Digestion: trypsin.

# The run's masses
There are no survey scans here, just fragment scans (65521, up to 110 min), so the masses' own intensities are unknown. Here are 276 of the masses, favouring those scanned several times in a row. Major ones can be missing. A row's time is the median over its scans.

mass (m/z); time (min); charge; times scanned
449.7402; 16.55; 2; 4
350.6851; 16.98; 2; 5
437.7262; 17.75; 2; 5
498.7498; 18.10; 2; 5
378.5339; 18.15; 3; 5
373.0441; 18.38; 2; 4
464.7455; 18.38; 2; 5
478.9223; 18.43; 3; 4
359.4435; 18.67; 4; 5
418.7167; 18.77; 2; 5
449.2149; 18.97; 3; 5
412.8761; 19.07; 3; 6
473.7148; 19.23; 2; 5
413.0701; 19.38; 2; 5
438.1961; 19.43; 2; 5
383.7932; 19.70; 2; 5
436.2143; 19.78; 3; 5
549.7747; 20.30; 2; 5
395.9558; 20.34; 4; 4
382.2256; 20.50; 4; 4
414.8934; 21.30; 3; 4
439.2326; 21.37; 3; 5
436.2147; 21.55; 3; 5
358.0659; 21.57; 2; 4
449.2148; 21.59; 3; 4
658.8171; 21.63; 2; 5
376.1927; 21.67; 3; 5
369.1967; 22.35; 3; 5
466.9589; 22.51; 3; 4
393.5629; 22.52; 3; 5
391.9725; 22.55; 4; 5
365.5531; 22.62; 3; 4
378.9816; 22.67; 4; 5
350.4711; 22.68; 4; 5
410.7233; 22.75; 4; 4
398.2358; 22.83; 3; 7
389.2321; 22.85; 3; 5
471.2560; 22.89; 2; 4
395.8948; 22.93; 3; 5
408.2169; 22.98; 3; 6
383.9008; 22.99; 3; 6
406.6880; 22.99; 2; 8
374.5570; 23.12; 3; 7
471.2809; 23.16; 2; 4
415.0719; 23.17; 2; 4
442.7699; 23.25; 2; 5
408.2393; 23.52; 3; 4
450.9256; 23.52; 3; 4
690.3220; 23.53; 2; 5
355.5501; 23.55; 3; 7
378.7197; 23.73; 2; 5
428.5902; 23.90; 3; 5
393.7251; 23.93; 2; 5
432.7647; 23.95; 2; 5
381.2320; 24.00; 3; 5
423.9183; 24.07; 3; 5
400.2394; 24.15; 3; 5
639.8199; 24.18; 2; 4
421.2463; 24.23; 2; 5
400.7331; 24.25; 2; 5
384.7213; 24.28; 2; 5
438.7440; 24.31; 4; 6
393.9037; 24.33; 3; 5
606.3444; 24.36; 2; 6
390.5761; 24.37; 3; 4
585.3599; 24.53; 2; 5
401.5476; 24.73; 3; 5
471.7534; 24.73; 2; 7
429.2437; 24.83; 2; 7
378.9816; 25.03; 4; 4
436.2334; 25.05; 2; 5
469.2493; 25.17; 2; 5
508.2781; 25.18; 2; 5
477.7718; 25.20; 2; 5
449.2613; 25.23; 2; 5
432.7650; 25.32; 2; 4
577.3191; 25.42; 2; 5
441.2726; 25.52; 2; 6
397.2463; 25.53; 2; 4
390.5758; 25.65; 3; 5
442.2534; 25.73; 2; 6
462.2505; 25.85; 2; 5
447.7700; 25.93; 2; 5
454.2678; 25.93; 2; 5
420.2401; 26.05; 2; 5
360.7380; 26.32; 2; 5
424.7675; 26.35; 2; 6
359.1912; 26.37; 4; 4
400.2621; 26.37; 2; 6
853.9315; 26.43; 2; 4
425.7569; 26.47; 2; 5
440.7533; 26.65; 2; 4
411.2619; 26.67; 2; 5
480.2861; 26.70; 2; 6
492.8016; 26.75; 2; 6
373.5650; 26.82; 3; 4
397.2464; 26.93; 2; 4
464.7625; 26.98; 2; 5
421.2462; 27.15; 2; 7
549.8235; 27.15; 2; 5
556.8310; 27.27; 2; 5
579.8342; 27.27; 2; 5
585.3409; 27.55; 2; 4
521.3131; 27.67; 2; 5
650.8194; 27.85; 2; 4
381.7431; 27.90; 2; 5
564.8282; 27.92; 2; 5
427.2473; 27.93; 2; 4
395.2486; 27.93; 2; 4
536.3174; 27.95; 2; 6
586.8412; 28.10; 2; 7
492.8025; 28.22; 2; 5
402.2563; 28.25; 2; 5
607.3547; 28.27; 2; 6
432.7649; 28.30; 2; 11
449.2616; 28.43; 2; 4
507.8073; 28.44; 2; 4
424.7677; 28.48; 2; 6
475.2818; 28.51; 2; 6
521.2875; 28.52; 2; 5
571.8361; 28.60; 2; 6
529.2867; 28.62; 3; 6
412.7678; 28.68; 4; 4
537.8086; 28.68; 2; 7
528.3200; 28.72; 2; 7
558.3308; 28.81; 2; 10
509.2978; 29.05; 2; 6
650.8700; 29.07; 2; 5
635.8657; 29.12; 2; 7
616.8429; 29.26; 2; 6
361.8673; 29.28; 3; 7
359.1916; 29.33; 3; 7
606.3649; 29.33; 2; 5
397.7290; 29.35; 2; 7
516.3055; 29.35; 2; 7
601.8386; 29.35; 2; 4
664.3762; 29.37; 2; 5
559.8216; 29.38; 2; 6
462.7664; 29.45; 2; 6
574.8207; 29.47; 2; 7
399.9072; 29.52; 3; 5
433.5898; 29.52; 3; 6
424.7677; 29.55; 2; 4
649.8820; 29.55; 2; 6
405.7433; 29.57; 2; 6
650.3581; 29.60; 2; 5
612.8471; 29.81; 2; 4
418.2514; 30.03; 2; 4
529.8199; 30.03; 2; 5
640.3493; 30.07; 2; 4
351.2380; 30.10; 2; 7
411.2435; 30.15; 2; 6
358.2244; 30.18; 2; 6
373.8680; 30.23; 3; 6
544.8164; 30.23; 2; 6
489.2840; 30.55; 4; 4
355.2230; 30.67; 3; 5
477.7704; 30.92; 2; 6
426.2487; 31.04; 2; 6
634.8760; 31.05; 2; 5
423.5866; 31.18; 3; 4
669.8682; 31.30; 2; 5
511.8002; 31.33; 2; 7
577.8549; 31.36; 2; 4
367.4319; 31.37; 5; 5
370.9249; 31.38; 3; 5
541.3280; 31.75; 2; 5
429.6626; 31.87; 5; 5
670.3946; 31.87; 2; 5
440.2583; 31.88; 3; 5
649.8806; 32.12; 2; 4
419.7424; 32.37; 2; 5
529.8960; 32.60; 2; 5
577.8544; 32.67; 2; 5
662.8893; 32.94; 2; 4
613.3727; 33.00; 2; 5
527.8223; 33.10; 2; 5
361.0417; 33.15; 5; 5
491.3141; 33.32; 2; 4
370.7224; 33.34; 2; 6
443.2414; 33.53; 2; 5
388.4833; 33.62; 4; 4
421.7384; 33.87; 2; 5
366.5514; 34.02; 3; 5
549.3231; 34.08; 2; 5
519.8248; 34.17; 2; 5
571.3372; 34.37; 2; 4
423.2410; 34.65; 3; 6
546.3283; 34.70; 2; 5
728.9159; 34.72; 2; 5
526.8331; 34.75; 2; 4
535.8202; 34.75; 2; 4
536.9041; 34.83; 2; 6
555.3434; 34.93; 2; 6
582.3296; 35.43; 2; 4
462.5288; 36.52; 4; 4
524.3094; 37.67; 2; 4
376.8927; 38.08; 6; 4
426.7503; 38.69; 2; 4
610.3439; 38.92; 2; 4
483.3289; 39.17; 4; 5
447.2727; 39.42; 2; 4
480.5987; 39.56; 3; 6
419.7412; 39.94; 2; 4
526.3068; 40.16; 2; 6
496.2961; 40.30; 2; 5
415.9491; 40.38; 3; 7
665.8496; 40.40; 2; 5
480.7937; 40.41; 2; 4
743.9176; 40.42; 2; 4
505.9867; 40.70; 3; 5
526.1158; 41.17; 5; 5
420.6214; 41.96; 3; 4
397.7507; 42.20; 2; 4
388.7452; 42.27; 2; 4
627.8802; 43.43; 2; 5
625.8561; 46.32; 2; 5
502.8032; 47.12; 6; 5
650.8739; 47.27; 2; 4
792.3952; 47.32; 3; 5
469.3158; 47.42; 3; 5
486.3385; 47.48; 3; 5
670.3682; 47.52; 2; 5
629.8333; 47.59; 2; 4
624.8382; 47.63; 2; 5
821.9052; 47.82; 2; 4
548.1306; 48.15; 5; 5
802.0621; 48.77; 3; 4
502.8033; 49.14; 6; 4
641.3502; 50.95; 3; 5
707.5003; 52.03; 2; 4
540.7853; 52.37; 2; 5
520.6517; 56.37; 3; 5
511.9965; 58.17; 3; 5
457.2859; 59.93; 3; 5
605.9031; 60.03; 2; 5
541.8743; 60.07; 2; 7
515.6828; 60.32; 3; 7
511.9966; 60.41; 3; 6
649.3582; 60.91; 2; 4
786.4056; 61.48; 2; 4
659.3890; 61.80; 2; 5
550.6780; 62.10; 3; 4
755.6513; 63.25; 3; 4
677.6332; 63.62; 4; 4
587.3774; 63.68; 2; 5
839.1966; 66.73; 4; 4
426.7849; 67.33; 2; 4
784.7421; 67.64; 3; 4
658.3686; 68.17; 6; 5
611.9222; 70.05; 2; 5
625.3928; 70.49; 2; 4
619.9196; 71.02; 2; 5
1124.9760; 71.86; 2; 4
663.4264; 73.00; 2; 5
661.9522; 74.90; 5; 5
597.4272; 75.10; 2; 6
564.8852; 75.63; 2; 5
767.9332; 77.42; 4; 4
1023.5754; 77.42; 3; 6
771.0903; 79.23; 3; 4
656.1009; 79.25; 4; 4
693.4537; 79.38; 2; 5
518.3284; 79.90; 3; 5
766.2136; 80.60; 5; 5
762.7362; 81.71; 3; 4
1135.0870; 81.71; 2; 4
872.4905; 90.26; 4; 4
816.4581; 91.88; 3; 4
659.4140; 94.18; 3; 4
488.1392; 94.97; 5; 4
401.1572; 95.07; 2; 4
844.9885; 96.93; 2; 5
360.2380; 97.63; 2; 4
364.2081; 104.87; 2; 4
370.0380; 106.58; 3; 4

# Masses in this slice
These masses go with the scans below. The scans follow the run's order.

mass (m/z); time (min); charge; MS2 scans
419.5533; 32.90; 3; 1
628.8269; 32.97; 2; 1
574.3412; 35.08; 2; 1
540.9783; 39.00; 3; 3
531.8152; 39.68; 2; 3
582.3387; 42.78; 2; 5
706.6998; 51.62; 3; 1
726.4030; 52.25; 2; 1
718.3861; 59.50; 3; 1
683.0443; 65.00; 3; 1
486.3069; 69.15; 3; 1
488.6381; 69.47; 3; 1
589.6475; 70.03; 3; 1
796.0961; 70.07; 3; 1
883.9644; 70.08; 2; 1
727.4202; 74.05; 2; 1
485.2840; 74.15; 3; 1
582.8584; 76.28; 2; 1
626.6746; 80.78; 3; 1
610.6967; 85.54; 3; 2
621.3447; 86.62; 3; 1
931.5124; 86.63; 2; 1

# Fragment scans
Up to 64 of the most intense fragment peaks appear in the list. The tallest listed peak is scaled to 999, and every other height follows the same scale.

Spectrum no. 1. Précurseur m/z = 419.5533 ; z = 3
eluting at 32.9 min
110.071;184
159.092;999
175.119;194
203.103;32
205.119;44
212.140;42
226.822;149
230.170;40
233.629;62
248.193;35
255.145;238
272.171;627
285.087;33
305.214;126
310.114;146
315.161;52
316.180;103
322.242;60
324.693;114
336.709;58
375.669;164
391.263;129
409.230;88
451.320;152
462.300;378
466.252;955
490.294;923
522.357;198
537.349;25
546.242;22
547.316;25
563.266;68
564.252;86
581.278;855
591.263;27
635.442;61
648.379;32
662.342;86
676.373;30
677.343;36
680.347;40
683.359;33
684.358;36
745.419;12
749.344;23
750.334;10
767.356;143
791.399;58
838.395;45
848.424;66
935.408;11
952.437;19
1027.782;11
Assignments: Imm-H 110.071 | Imm-W 159.092 | y1 175.119 | y3(2+) 205.119 | y4(2+) 233.629 | y2-17 255.145 | y2 272.171 | cleaved tag 305.214 | int(DGH) 310.114 | y6-17(2+) 375.669 | a1 391.263 | y3 409.230 | a2 462.300 | y4 466.252 | b2 490.294 | y5-18 563.266 | y5-17 564.252 | y5 581.278 | a3 648.379 | b3 676.373 | y6-18 749.344 | y6-17 750.334 | y6 767.356 | b4 791.399 | y7 838.395 | b5 848.424
Peptide candidates:
- [TMTpro]-NAWDGHPR: 99%

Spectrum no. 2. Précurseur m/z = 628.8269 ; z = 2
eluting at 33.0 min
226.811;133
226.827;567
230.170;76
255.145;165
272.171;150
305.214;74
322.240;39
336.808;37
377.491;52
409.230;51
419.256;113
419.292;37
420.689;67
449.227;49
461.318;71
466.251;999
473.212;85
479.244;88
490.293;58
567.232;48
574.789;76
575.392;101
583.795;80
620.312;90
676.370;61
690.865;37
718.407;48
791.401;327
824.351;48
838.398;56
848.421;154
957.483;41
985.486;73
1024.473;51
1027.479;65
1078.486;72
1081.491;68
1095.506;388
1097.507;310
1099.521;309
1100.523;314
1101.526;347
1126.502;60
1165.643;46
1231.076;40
Same neutral mass as scan 1, at another charge and at about the same time. Shared peaks include that scan's b2, b3, b4, b5, y2, y3, y4 and y7.
Assignments: y2-17 255.145 | y2 272.171 | cleaved tag 305.214 | y3 409.230 | b1 419.256 | y4-17 449.227 | y4 466.251 | b2 490.293 | prec-17(2+) 620.312 | b3 676.370 | b4 791.401 | y7 838.398 | b5 848.421 | a6 957.483 | b6 985.486
Peptide candidates:
- [TMTpro]-NAWDGHPR: 99%

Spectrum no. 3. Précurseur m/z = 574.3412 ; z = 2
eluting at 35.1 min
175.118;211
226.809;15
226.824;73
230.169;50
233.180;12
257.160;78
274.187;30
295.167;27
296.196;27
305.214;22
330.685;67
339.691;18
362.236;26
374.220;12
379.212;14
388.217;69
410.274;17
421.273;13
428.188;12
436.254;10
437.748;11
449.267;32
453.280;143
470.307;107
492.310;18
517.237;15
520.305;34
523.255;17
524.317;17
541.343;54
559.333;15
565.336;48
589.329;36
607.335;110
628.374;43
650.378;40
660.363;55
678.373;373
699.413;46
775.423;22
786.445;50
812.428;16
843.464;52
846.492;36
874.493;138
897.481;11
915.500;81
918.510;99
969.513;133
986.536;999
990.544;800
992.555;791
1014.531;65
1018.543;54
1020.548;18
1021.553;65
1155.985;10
Assignments: y1 175.118 | y2-17 257.160 | y2 274.187 | int(PVV) 296.196 | cleaved tag 305.214 | b1 362.236 | a2 421.273 | b2 449.267 | y4-17 453.280 | y4 470.307 | a3 492.310 | b3 520.305 | y5-17 524.317 | y5 541.343 | prec-18(2+) 565.336 | b4-18 589.329 | b4 607.335 | y6 628.374 | a5 650.378 | b5-18 660.363 | b5 678.373 | y7 699.413 | b6 775.423 | y8 786.445 | b7 874.493
Peptide candidates:
- [TMTpro]-GSASAPVVR: 99%

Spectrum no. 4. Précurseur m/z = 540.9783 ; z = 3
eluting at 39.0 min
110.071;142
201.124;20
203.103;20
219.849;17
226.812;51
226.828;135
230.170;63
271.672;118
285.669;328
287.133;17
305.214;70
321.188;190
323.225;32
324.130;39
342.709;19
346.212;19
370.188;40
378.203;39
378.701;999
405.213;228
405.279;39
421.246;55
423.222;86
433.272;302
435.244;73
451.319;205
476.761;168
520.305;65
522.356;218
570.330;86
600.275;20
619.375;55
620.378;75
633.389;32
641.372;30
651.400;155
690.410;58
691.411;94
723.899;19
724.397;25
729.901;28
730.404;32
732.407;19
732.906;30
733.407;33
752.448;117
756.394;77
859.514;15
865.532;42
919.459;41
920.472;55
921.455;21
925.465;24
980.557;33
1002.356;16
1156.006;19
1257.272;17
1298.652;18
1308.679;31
Assignments: Imm-H 110.071 | b2(2+) 285.669 | cleaved tag 305.214 | b3(2+) 321.188 | int(HAD) 324.130 | b4-17(2+) 370.188 | b4(2+) 378.701 | a1 405.279 | b1 433.272 | b5(2+) 435.244 | y1 451.319 | b6-18(2+) 476.761 | y2 522.356 | b2 570.330 | y3-18 633.389 | b3 641.372 | y3 651.400 | y4 752.448 | b4 756.394 | y5 865.532 | y6 980.557
Peptide candidates:
- [TMTpro]-QHADLTEAK[TMTpro]: 99%

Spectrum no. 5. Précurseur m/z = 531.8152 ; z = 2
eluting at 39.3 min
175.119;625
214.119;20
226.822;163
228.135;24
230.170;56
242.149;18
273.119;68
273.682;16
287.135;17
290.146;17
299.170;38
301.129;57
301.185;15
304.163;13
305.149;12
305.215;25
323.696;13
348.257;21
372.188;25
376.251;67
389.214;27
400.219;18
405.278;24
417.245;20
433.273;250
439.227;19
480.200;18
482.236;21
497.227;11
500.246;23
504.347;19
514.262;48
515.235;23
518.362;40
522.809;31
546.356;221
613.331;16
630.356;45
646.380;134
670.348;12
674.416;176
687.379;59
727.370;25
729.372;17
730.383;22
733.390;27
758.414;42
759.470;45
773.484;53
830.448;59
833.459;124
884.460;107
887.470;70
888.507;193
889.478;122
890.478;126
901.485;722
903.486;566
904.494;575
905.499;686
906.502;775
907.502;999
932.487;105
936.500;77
Assignments: y1 175.119 | y2-17 273.119 | y2 290.146 | int(GIQ) 299.170 | cleaved tag 305.215 | a1 348.257 | y3-17 372.188 | b1 376.251 | y3 389.214 | a2 405.278 | b2 433.273 | y4-17 500.246 | a3 518.362 | prec-18(2+) 522.809 | b3 546.356 | y5-17 613.331 | y5 630.356 | y6-17 670.348 | b4 674.416 | y6 687.379 | b5 773.484 | b6 888.507
Peptide candidates:
- [TMTpro]-AGIQVDR: 99%

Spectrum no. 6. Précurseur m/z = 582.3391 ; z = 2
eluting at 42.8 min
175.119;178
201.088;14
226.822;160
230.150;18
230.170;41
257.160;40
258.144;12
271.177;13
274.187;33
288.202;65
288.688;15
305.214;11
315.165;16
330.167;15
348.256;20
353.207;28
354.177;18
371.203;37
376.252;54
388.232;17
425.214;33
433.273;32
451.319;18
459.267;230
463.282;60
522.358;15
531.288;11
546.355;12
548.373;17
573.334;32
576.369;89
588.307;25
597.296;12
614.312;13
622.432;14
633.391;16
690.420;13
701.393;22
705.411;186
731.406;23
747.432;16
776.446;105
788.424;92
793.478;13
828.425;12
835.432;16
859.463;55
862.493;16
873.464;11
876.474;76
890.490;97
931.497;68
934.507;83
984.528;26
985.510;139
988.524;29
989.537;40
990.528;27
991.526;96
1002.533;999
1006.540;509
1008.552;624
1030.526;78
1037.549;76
Assignments: y1 175.119 | y2-17 257.160 | y2 274.187 | cleaved tag 305.214 | int(SLE) 330.167 | a1 348.256 | y3-17 371.203 | b1 376.252 | y3 388.232 | y4 459.267 | b2 463.282 | a3 548.373 | prec-18(2+) 573.334 | b3 576.369 | y5 588.307 | y6 701.393 | b4 705.411 | b5 776.446 | y7 788.424 | a6 862.493 | b6-17 873.464 | b6 890.490
Peptide candidates:
- [TMTpro]-ASLEANVR: 99%

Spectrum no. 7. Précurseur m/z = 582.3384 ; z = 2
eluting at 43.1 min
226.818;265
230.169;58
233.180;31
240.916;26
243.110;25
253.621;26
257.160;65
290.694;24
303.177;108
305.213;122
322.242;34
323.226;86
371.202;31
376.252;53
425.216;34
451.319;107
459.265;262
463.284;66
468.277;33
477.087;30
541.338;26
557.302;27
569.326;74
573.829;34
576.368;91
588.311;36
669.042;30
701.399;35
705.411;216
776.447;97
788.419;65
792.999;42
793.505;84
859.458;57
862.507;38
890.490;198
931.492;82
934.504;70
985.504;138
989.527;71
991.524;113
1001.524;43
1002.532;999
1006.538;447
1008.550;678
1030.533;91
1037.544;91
Same precursor as scan 6 and at about the same time. Recurring here: that scan's b3, b4, b5, b6, y4, y5, y6 and y7.
Assignments: y2-17 257.160 | cleaved tag 305.213 | y3-17 371.202 | b1 376.252 | y4 459.265 | b2 463.284 | prec-17(2+) 573.829 | b3 576.368 | y5 588.311 | y6 701.399 | b4 705.411 | b5 776.447 | y7 788.419 | b6 890.490
Peptide candidates:
- [TMTpro]-ASLEANVR: 99%

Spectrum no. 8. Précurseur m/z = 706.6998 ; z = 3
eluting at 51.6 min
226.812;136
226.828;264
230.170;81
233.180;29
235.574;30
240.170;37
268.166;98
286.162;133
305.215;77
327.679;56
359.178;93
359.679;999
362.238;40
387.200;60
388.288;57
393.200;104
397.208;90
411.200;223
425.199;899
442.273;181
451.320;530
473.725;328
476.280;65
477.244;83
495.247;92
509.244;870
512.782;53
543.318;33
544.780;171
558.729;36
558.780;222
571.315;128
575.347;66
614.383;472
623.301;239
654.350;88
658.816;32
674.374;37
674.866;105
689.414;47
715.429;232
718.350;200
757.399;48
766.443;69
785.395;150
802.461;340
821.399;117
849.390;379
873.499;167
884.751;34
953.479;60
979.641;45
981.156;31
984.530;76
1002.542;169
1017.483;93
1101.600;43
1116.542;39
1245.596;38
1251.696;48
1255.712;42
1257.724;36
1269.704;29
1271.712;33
Assignments: int(PAV) 268.166 | b2(2+) 286.162 | cleaved tag 305.215 | b3(2+) 359.679 | int(PAVE) 397.208 | b4(2+) 425.199 | b1 442.273 | y1 451.320 | b5(2+) 473.725 | b6(2+) 509.244 | a2 543.318 | b7(2+) 558.780 | b2 571.315 | y2 614.383 | b8(2+) 623.301 | b3-64 654.350 | b9(2+) 658.816 | y3 715.429 | b3 718.350 | b4-64 785.395 | y4 802.461 | a4 821.399 | b4 849.390 | y5 873.499 | b6-64 953.479 | y6-18 984.530 | y6 1002.542 | b6 1017.483 | y7 1101.600 | b7 1116.542 | b8 1245.596 | y9-18 1251.696 | y9 1269.704
Peptide candidates:
- [TMTpro]-HEM[Oxidation]MPAVEASTYK[TMTpro]: 98%

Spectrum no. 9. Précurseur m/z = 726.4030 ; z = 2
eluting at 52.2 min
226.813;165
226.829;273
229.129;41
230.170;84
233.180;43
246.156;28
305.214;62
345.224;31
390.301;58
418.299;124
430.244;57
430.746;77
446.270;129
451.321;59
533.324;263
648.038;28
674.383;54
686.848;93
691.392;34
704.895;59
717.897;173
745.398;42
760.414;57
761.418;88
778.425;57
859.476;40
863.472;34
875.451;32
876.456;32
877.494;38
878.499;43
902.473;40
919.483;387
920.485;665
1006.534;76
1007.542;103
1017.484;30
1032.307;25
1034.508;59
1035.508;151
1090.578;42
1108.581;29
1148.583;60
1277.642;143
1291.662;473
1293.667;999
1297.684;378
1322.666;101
Assignments: y2-17 229.129 | y2 246.156 | cleaved tag 305.214 | y3 345.224 | a1 390.301 | b1 418.299 | y4 446.270 | b2 533.324 | y6 674.383 | b4 691.392 | prec-17(2+) 717.897 | b5-18 760.414 | y7 761.418 | b5 778.425 | b6-18 859.476 | b6 877.494 | y9 919.483 | b7 1006.534 | y10-17 1017.484 | y10 1034.508
Peptide candidates:
- [TMTpro]-LDGTSVETVAR: 99%

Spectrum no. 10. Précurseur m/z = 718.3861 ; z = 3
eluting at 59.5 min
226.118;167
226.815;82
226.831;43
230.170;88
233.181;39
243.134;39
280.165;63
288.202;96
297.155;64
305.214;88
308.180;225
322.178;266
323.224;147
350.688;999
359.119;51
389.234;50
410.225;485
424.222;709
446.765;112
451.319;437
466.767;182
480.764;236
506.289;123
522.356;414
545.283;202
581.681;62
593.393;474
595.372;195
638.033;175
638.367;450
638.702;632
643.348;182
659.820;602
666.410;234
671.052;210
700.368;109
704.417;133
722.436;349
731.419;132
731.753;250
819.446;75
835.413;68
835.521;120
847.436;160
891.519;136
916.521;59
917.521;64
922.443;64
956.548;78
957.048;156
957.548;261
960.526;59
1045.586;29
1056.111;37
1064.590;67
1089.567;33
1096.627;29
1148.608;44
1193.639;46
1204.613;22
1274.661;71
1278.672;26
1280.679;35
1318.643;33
Assignments: int(IE) 243.134 | cleaved tag 305.214 | b3(2+) 322.178 | b4(2+) 350.688 | int(END) 359.119 | b5(2+) 424.222 | y1 451.319 | y6-18(2+) 466.767 | b6(2+) 480.764 | b2 506.289 | y2 522.356 | b7(2+) 545.283 | y3 593.393 | b3 643.348 | b9(2+) 659.820 | b4 700.368 | y4 722.436 | a5 819.446 | y5 835.521 | b5 847.436 | b6 960.526 | y7 1064.590 | b7 1089.567 | y8 1193.639 | b9 1318.643
Peptide candidates:
- [TMTpro]-NSHGFIENDLEAAK[TMTpro]: 99%

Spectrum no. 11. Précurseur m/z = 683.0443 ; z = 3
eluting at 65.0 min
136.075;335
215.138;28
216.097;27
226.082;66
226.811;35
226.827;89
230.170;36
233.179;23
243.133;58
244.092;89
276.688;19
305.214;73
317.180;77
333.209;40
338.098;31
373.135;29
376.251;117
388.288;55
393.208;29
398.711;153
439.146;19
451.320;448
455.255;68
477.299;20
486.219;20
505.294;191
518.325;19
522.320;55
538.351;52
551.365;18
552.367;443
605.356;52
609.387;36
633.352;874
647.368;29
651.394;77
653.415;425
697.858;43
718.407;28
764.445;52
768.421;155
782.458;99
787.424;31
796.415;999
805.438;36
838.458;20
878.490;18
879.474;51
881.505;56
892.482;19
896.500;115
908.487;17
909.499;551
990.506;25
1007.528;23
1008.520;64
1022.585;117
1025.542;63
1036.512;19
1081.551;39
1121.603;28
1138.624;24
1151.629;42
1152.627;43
Assignments: Imm-Y 136.075 | int(LE-28) 215.138 | int(EN-28) 216.097 | int(EN-18) 226.082 | int(LE) 243.133 | int(EN) 244.092 | y2(2+) 276.688 | cleaved tag 305.214 | int(ENE) 373.135 | b1 376.251 | y1 451.320 | a2 477.299 | int(LENE) 486.219 | b2 505.294 | y2 552.367 | a3 605.356 | b3 633.352 | y3 653.415 | y4-18 764.445 | a4 768.421 | y4 782.458 | b4 796.415 | y5-18 878.490 | y5-17 879.474 | a5 881.505 | y5 896.500 | b5 909.499 | y6-18 1007.528 | y6-17 1008.520 | b6 1022.585 | y6 1025.542 | y7-17 1121.603 | y7 1138.624 | b7 1151.629 | b7 isotope 1152.627
Peptide candidates:
- [TMTpro]-AEQYLLENETTK[TMTpro]: 99%

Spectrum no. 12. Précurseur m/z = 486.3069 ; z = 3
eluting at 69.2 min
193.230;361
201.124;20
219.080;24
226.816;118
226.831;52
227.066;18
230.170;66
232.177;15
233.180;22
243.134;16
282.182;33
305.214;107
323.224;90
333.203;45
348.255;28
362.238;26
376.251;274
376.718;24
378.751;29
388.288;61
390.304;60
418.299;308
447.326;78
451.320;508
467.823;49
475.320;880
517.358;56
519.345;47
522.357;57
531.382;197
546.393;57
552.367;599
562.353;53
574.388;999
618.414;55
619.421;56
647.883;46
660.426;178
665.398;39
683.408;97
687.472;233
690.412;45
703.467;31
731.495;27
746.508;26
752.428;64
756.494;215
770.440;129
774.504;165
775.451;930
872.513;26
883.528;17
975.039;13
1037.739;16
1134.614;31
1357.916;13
Assignments: int(LS) 201.124 | int(SM) 219.080 | cleaved tag 305.214 | y3-18(2+) 333.203 | a1 348.255 | b1 376.251 | y4-18(2+) 376.718 | a2 447.326 | y1 451.320 | b2 475.320 | a3 546.393 | y2 552.367 | b3 574.388 | y3-18 665.398 | y3 683.408 | b4 687.472 | a5 746.508 | y4-18 752.428 | b5-18 756.494 | y4 770.440 | b5 774.504 | y5 883.528
Peptide candidates:
- [TMTpro]-AVVLSMTK[TMTpro]: 99%

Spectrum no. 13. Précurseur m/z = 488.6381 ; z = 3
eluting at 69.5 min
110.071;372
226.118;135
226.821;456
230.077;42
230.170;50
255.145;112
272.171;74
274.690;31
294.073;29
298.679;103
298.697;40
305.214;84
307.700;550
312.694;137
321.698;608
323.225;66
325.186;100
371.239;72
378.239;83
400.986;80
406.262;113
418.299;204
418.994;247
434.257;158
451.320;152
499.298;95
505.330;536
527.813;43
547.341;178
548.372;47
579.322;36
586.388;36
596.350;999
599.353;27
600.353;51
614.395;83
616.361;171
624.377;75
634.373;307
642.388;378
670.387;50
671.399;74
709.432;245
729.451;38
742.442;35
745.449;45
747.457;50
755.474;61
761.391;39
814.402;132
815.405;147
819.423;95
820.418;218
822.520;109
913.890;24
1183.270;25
Assignments: Imm-H 110.071 | int(PQ) 226.118 | y2-17 255.145 | y2 272.171 | y5(2+) 298.679 | cleaved tag 305.214 | b3-18(2+) 312.694 | b3(2+) 321.698 | int(PQV) 325.186 | y3 371.239 | b4(2+) 378.239 | b1 418.299 | y4 499.298 | b2 505.330 | b7(2+) 547.341 | y5-17 579.322 | y5 596.350 | a3 614.395 | b3-18 624.377 | b3 642.388 | y6 709.432 | b4 755.474 | y7 822.520
Peptide candidates:
- [TMTpro]-LSHLLPQVPR: 99%

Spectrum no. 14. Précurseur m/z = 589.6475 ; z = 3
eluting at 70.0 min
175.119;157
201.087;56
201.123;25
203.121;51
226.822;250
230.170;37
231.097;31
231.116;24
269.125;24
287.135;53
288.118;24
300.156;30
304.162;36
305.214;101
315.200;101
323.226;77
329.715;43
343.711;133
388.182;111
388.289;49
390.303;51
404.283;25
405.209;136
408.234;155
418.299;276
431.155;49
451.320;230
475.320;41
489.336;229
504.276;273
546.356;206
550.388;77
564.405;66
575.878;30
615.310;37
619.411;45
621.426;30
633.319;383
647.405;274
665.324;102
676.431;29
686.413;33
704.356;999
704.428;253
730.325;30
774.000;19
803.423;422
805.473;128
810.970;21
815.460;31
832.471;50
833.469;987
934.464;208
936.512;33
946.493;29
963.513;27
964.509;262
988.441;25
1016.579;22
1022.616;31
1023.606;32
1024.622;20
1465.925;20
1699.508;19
Assignments: y1 175.119 | int(AE) 201.087 | int(VT) 201.123 | int(MV-28) 203.121 | int(TE) 231.097 | int(MV) 231.116 | y2-17 287.135 | int(TGE) 288.118 | int(VAE) 300.156 | y2 304.162 | cleaved tag 305.214 | y3-17 388.182 | a1 390.303 | y3 405.209 | b1 418.299 | b2 489.336 | y4 504.276 | b3 546.356 | y5-18 615.310 | a4 619.411 | y5 633.319 | b4 647.405 | a5 676.431 | b5-18 686.413 | y6 704.356 | b5 704.428 | y7 803.423 | a6 805.473 | b6-18 815.460 | b6 833.469 | y8 934.464 | a7 936.512 | b7-18 946.493 | b7 964.509
Peptide candidates:
- [TMTpro]-LAGTGEMVAEVTER: 99%

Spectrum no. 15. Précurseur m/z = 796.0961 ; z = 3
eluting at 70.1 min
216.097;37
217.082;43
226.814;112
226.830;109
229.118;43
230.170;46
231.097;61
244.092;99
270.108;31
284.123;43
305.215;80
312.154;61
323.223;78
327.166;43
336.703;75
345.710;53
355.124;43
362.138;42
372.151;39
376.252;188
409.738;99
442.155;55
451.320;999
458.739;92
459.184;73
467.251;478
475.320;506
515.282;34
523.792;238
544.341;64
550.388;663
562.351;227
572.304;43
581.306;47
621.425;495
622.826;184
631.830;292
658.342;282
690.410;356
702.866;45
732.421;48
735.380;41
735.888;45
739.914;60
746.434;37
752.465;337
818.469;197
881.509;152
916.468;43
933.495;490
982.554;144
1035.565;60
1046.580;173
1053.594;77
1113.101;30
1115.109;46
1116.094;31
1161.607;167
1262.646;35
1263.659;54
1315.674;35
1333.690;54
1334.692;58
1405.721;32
Assignments: int(SQ) 216.097 | int(DT) 217.082 | int(DL) 229.118 | int(TE) 231.097 | int(QD) 244.092 | cleaved tag 305.215 | int(TEM) 362.138 | int(QQD) 372.151 | b1 376.252 | y1 451.320 | int(SQQD) 459.184 | b2 475.320 | b3-18 544.341 | y2 550.388 | b3 562.351 | y3 621.425 | b4 690.410 | y4 752.465 | b5 818.469 | y5 881.509 | b6-17 916.468 | b6 933.495 | y6 982.554 | b7 1046.580 | y7 1053.594 | b8 1161.607 | b9 1262.646 | b9 isotope 1263.659 | b10-18 1315.674 | b10 1333.690 | b10 isotope 1334.692
Peptide candidates:
- [TMTpro]-AVSQQDLDTAATEMAVK[TMTpro]: 99%

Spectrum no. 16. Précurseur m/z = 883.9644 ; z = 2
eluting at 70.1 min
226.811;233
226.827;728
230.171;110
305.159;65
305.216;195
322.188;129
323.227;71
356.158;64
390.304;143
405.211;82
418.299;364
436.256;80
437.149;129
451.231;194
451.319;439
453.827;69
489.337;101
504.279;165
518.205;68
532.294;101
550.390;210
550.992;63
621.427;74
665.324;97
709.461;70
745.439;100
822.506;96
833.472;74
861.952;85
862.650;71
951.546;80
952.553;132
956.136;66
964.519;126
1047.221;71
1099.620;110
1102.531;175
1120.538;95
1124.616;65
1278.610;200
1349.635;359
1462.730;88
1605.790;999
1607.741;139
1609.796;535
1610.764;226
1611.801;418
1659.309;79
Same neutral mass as scan 14, at another charge and at about the same time. The peaks in common include that scan's b1, b2, b6, b7, y3 and y4.
Assignments: cleaved tag 305.216 | a1 390.304 | y3 405.211 | b1 418.299 | b2 489.337 | y4 504.279 | b6 833.472 | b7 964.519 | y10-18 1102.531 | y10 1120.538 | y12 1278.610 | y13 1349.635
Peptide candidates:
- [TMTpro]-LAGTGEMVAEVTER: 99%

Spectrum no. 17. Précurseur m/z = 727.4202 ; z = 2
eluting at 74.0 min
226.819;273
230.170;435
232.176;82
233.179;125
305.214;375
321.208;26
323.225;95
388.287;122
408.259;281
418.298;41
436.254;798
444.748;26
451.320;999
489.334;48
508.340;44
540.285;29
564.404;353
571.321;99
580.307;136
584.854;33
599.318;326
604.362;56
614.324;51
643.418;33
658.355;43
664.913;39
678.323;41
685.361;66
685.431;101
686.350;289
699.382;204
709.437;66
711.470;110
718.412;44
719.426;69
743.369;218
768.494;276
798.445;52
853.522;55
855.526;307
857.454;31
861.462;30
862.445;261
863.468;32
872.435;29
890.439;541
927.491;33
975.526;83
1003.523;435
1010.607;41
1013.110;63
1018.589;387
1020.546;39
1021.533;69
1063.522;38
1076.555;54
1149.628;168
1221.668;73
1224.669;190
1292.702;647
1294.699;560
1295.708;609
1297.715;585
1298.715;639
Assignments: cleaved tag 305.214 | a1 408.259 | b1 436.254 | y1 451.320 | y2 564.404 | a2 571.321 | b2 599.318 | a3 658.355 | b3 686.350 | y3 711.470 | prec-18(2+) 718.412 | b4 743.369 | y4 768.494 | y5 855.526 | b5-18 872.435 | b5 890.439 | a6 975.526 | b6 1003.523 | y6 1018.589
Peptide candidates:
- [TMTpro]-MYSGFLK[TMTpro]: 99%
Probable second peptide in the scan: [TMTpro]-ALTEANGDIELAIENM[Oxidation]R/3 at m/z 727.38, with b2 489.334 | y5 678.323 | b4 719.426 | y7 862.445 | b8 1076.555

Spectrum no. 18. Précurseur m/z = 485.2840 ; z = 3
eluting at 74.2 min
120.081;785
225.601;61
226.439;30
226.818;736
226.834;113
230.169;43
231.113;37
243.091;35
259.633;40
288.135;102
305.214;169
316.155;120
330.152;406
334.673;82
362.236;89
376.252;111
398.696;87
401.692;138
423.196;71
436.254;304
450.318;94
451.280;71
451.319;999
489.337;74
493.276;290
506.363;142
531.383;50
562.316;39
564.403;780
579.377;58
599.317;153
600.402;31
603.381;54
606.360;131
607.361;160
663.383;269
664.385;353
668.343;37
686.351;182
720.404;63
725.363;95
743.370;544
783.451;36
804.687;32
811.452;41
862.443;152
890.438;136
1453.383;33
The same neutral mass as scan 17, at another charge and at about the same time. Shared peaks include scan 17's b1, b2, b3, b4, b5, y1 and y2.
Assignments: Imm-F 120.081 | cleaved tag 305.214 | b1 436.254 | y1 451.319 | y2 564.403 | b2 599.317 | b3-18 668.343 | b3 686.351 | b4-18 725.363 | b4 743.370 | a5 862.443 | b5 890.438
Peptide candidates:
- [TMTpro]-MYSGFLK[TMTpro]: 99%

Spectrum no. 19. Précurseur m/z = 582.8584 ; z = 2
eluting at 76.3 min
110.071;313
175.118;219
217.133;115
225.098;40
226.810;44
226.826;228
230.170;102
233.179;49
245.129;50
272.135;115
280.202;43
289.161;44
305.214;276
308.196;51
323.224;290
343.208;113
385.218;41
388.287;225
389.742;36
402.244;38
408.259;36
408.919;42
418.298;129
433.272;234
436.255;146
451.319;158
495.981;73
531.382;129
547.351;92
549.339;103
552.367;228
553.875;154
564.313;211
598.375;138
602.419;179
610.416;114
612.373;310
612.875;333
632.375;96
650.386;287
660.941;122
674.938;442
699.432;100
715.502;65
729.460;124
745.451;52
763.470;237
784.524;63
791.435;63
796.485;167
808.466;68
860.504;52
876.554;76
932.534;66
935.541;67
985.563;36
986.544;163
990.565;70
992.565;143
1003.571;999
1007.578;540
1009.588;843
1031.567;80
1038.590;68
Assignments: y1 175.118 | y2-17 272.135 | y2 289.161 | cleaved tag 305.214 | y3-17 385.218 | y3 402.244 | a1 408.259 | b1 436.255 | b2 549.339 | b3-18 632.375 | b3 650.386 | y6 729.460 | b4 763.470 | b5 876.554
Peptide candidates:
- [TMTpro]-MLTLLNR: 98%

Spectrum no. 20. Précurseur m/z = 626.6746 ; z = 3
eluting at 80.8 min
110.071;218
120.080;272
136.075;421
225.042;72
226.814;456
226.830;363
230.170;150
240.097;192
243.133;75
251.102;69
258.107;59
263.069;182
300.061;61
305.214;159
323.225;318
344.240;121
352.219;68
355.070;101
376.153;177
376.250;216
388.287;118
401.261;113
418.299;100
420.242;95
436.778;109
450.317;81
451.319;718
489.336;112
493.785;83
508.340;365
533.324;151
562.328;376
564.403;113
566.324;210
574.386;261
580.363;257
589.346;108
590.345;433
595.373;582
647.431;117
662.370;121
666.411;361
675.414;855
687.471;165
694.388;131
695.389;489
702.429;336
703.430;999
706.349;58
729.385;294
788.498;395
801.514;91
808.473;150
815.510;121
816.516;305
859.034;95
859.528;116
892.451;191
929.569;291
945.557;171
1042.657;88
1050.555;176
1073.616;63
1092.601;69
Assignments: Imm-F 120.080 | Imm-Y 136.075 | cleaved tag 305.214 | y1 451.319 | y5(2+) 493.785 | y2 564.403 | b2 566.324 | b3 729.385 | b4 892.451
Peptide candidates:
- [TMTpro]-NFYYFQM[Oxidation]LK[TMTpro]: 98%

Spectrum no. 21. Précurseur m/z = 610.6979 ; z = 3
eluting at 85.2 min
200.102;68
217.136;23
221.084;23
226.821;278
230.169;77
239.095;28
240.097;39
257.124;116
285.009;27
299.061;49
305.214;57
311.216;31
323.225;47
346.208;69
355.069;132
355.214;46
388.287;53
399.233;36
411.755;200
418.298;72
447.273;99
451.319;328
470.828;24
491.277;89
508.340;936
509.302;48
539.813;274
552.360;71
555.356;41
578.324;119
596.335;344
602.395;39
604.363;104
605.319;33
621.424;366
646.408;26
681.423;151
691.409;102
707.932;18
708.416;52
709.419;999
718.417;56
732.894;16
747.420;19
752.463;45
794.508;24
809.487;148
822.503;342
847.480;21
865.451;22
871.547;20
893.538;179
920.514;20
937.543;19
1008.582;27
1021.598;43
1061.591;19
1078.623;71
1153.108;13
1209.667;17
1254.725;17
Assignments: int(AQ) 200.102 | int(AQG) 257.124 | cleaved tag 305.214 | y3(2+) 311.216 | y1 451.319 | y2 508.340 | b2 509.302 | b3-18 578.324 | b3 596.335 | y3 621.424 | a4 681.423 | b4-18 691.409 | b4 709.419 | y4 752.463 | a5 794.508 | y5 809.487 | b5 822.503 | b6 893.538 | y6-17 920.514 | y6 937.543 | y7 1008.582 | b7 1021.598 | b8-17 1061.591 | b8 1078.623 | b9 1209.667
Peptide candidates:
- [TMTpro]-GFSIIAQGMIGK[TMTpro]: 99%

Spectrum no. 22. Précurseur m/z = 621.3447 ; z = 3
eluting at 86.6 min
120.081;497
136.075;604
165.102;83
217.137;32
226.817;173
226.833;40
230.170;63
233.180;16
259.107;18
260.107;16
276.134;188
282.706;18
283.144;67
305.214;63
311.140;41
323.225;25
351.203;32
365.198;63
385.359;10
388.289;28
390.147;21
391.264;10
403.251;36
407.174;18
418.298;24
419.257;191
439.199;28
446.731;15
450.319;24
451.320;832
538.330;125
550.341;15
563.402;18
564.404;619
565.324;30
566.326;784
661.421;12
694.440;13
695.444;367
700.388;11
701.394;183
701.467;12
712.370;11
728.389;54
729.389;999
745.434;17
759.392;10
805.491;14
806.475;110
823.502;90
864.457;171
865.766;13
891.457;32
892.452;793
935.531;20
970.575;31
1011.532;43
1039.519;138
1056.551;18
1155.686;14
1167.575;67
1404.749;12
Compared with scan 20, this peptide measures about 15.99 Da lighter. Recurring here: scan 20's b2, b3, b4, y1 and y2.
Assignments: Imm-F 120.081 | Imm-Y 136.075 | int(QM) 260.107 | int(FQ) 276.134 | y2(2+) 282.706 | int(FY-28) 283.144 | cleaved tag 305.214 | int(FY) 311.140 | a1 391.264 | int(FQM) 407.174 | b1 419.257 | int(YFQ) 439.199 | y1 451.320 | a2 538.330 | y2 564.404 | b2 566.326 | y3 695.444 | a3 701.394 | b3 729.389 | y4-18 805.491 | y4-17 806.475 | y4 823.502 | a4 864.457 | b4 892.452 | y5 970.575 | a5 1011.532 | b5 1039.519 | b6 1167.575
Peptide candidates:
- [TMTpro]-NFYYFQMLK[TMTpro]: 99%

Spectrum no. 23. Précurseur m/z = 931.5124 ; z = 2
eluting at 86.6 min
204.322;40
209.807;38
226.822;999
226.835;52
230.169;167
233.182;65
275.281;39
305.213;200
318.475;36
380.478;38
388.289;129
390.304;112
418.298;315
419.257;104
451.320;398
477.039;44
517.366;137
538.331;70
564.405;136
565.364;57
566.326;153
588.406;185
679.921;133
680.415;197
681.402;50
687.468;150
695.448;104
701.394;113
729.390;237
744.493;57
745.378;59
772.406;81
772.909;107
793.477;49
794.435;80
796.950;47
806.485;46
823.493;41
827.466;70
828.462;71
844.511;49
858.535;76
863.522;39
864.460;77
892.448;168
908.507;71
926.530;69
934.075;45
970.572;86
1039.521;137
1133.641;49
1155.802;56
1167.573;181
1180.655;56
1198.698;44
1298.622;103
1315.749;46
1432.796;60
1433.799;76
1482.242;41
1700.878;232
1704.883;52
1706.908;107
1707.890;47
Same neutral mass as scan 22, in a different charge state and at about the same time. The peaks in common include that scan's b3, b4, b5, b6, y1, y2, y3 and y5.
Assignments: cleaved tag 305.213 | b1 419.257 | y1 451.320 | a2 538.331 | y2 564.405 | b2 566.326 | y3 695.448 | a3 701.394 | b3 729.390 | a4 864.460 | b4 892.448 | y5 970.572 | b5 1039.521 | y6 1133.641 | b6 1167.573 | b7 1298.622
Peptide candidates:
- [TMTpro]-NFYYFQMLK[TMTpro]: 99%

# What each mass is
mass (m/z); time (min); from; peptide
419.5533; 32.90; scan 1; [TMTpro]-NAWDGHPR
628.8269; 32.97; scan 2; [TMTpro]-NAWDGHPR
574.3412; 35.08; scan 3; [TMTpro]-GSASAPVVR
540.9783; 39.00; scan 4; [TMTpro]-QHADLTEAK[TMTpro]
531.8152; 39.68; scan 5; [TMTpro]-AGIQVDR
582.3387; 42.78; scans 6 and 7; [TMTpro]-ASLEANVR
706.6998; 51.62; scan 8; [TMTpro]-HEM[Oxidation]MPAVEASTYK[TMTpro]
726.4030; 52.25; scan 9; [TMTpro]-LDGTSVETVAR
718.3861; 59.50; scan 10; [TMTpro]-NSHGFIENDLEAAK[TMTpro]
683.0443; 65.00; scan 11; [TMTpro]-AEQYLLENETTK[TMTpro]
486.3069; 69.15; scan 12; [TMTpro]-AVVLSMTK[TMTpro]
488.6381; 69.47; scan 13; [TMTpro]-LSHLLPQVPR
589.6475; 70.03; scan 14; [TMTpro]-LAGTGEMVAEVTER
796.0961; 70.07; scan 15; [TMTpro]-AVSQQDLDTAATEMAVK[TMTpro]
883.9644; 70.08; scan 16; [TMTpro]-LAGTGEMVAEVTER
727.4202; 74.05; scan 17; [TMTpro]-MYSGFLK[TMTpro]
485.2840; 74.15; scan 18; [TMTpro]-MYSGFLK[TMTpro]
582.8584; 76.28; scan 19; [TMTpro]-MLTLLNR
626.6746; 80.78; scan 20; [TMTpro]-NFYYFQM[Oxidation]LK[TMTpro]
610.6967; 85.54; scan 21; [TMTpro]-GFSIIAQGMIGK[TMTpro]
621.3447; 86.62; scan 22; [TMTpro]-NFYYFQMLK[TMTpro]
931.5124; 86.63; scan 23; [TMTpro]-NFYYFQMLK[TMTpro]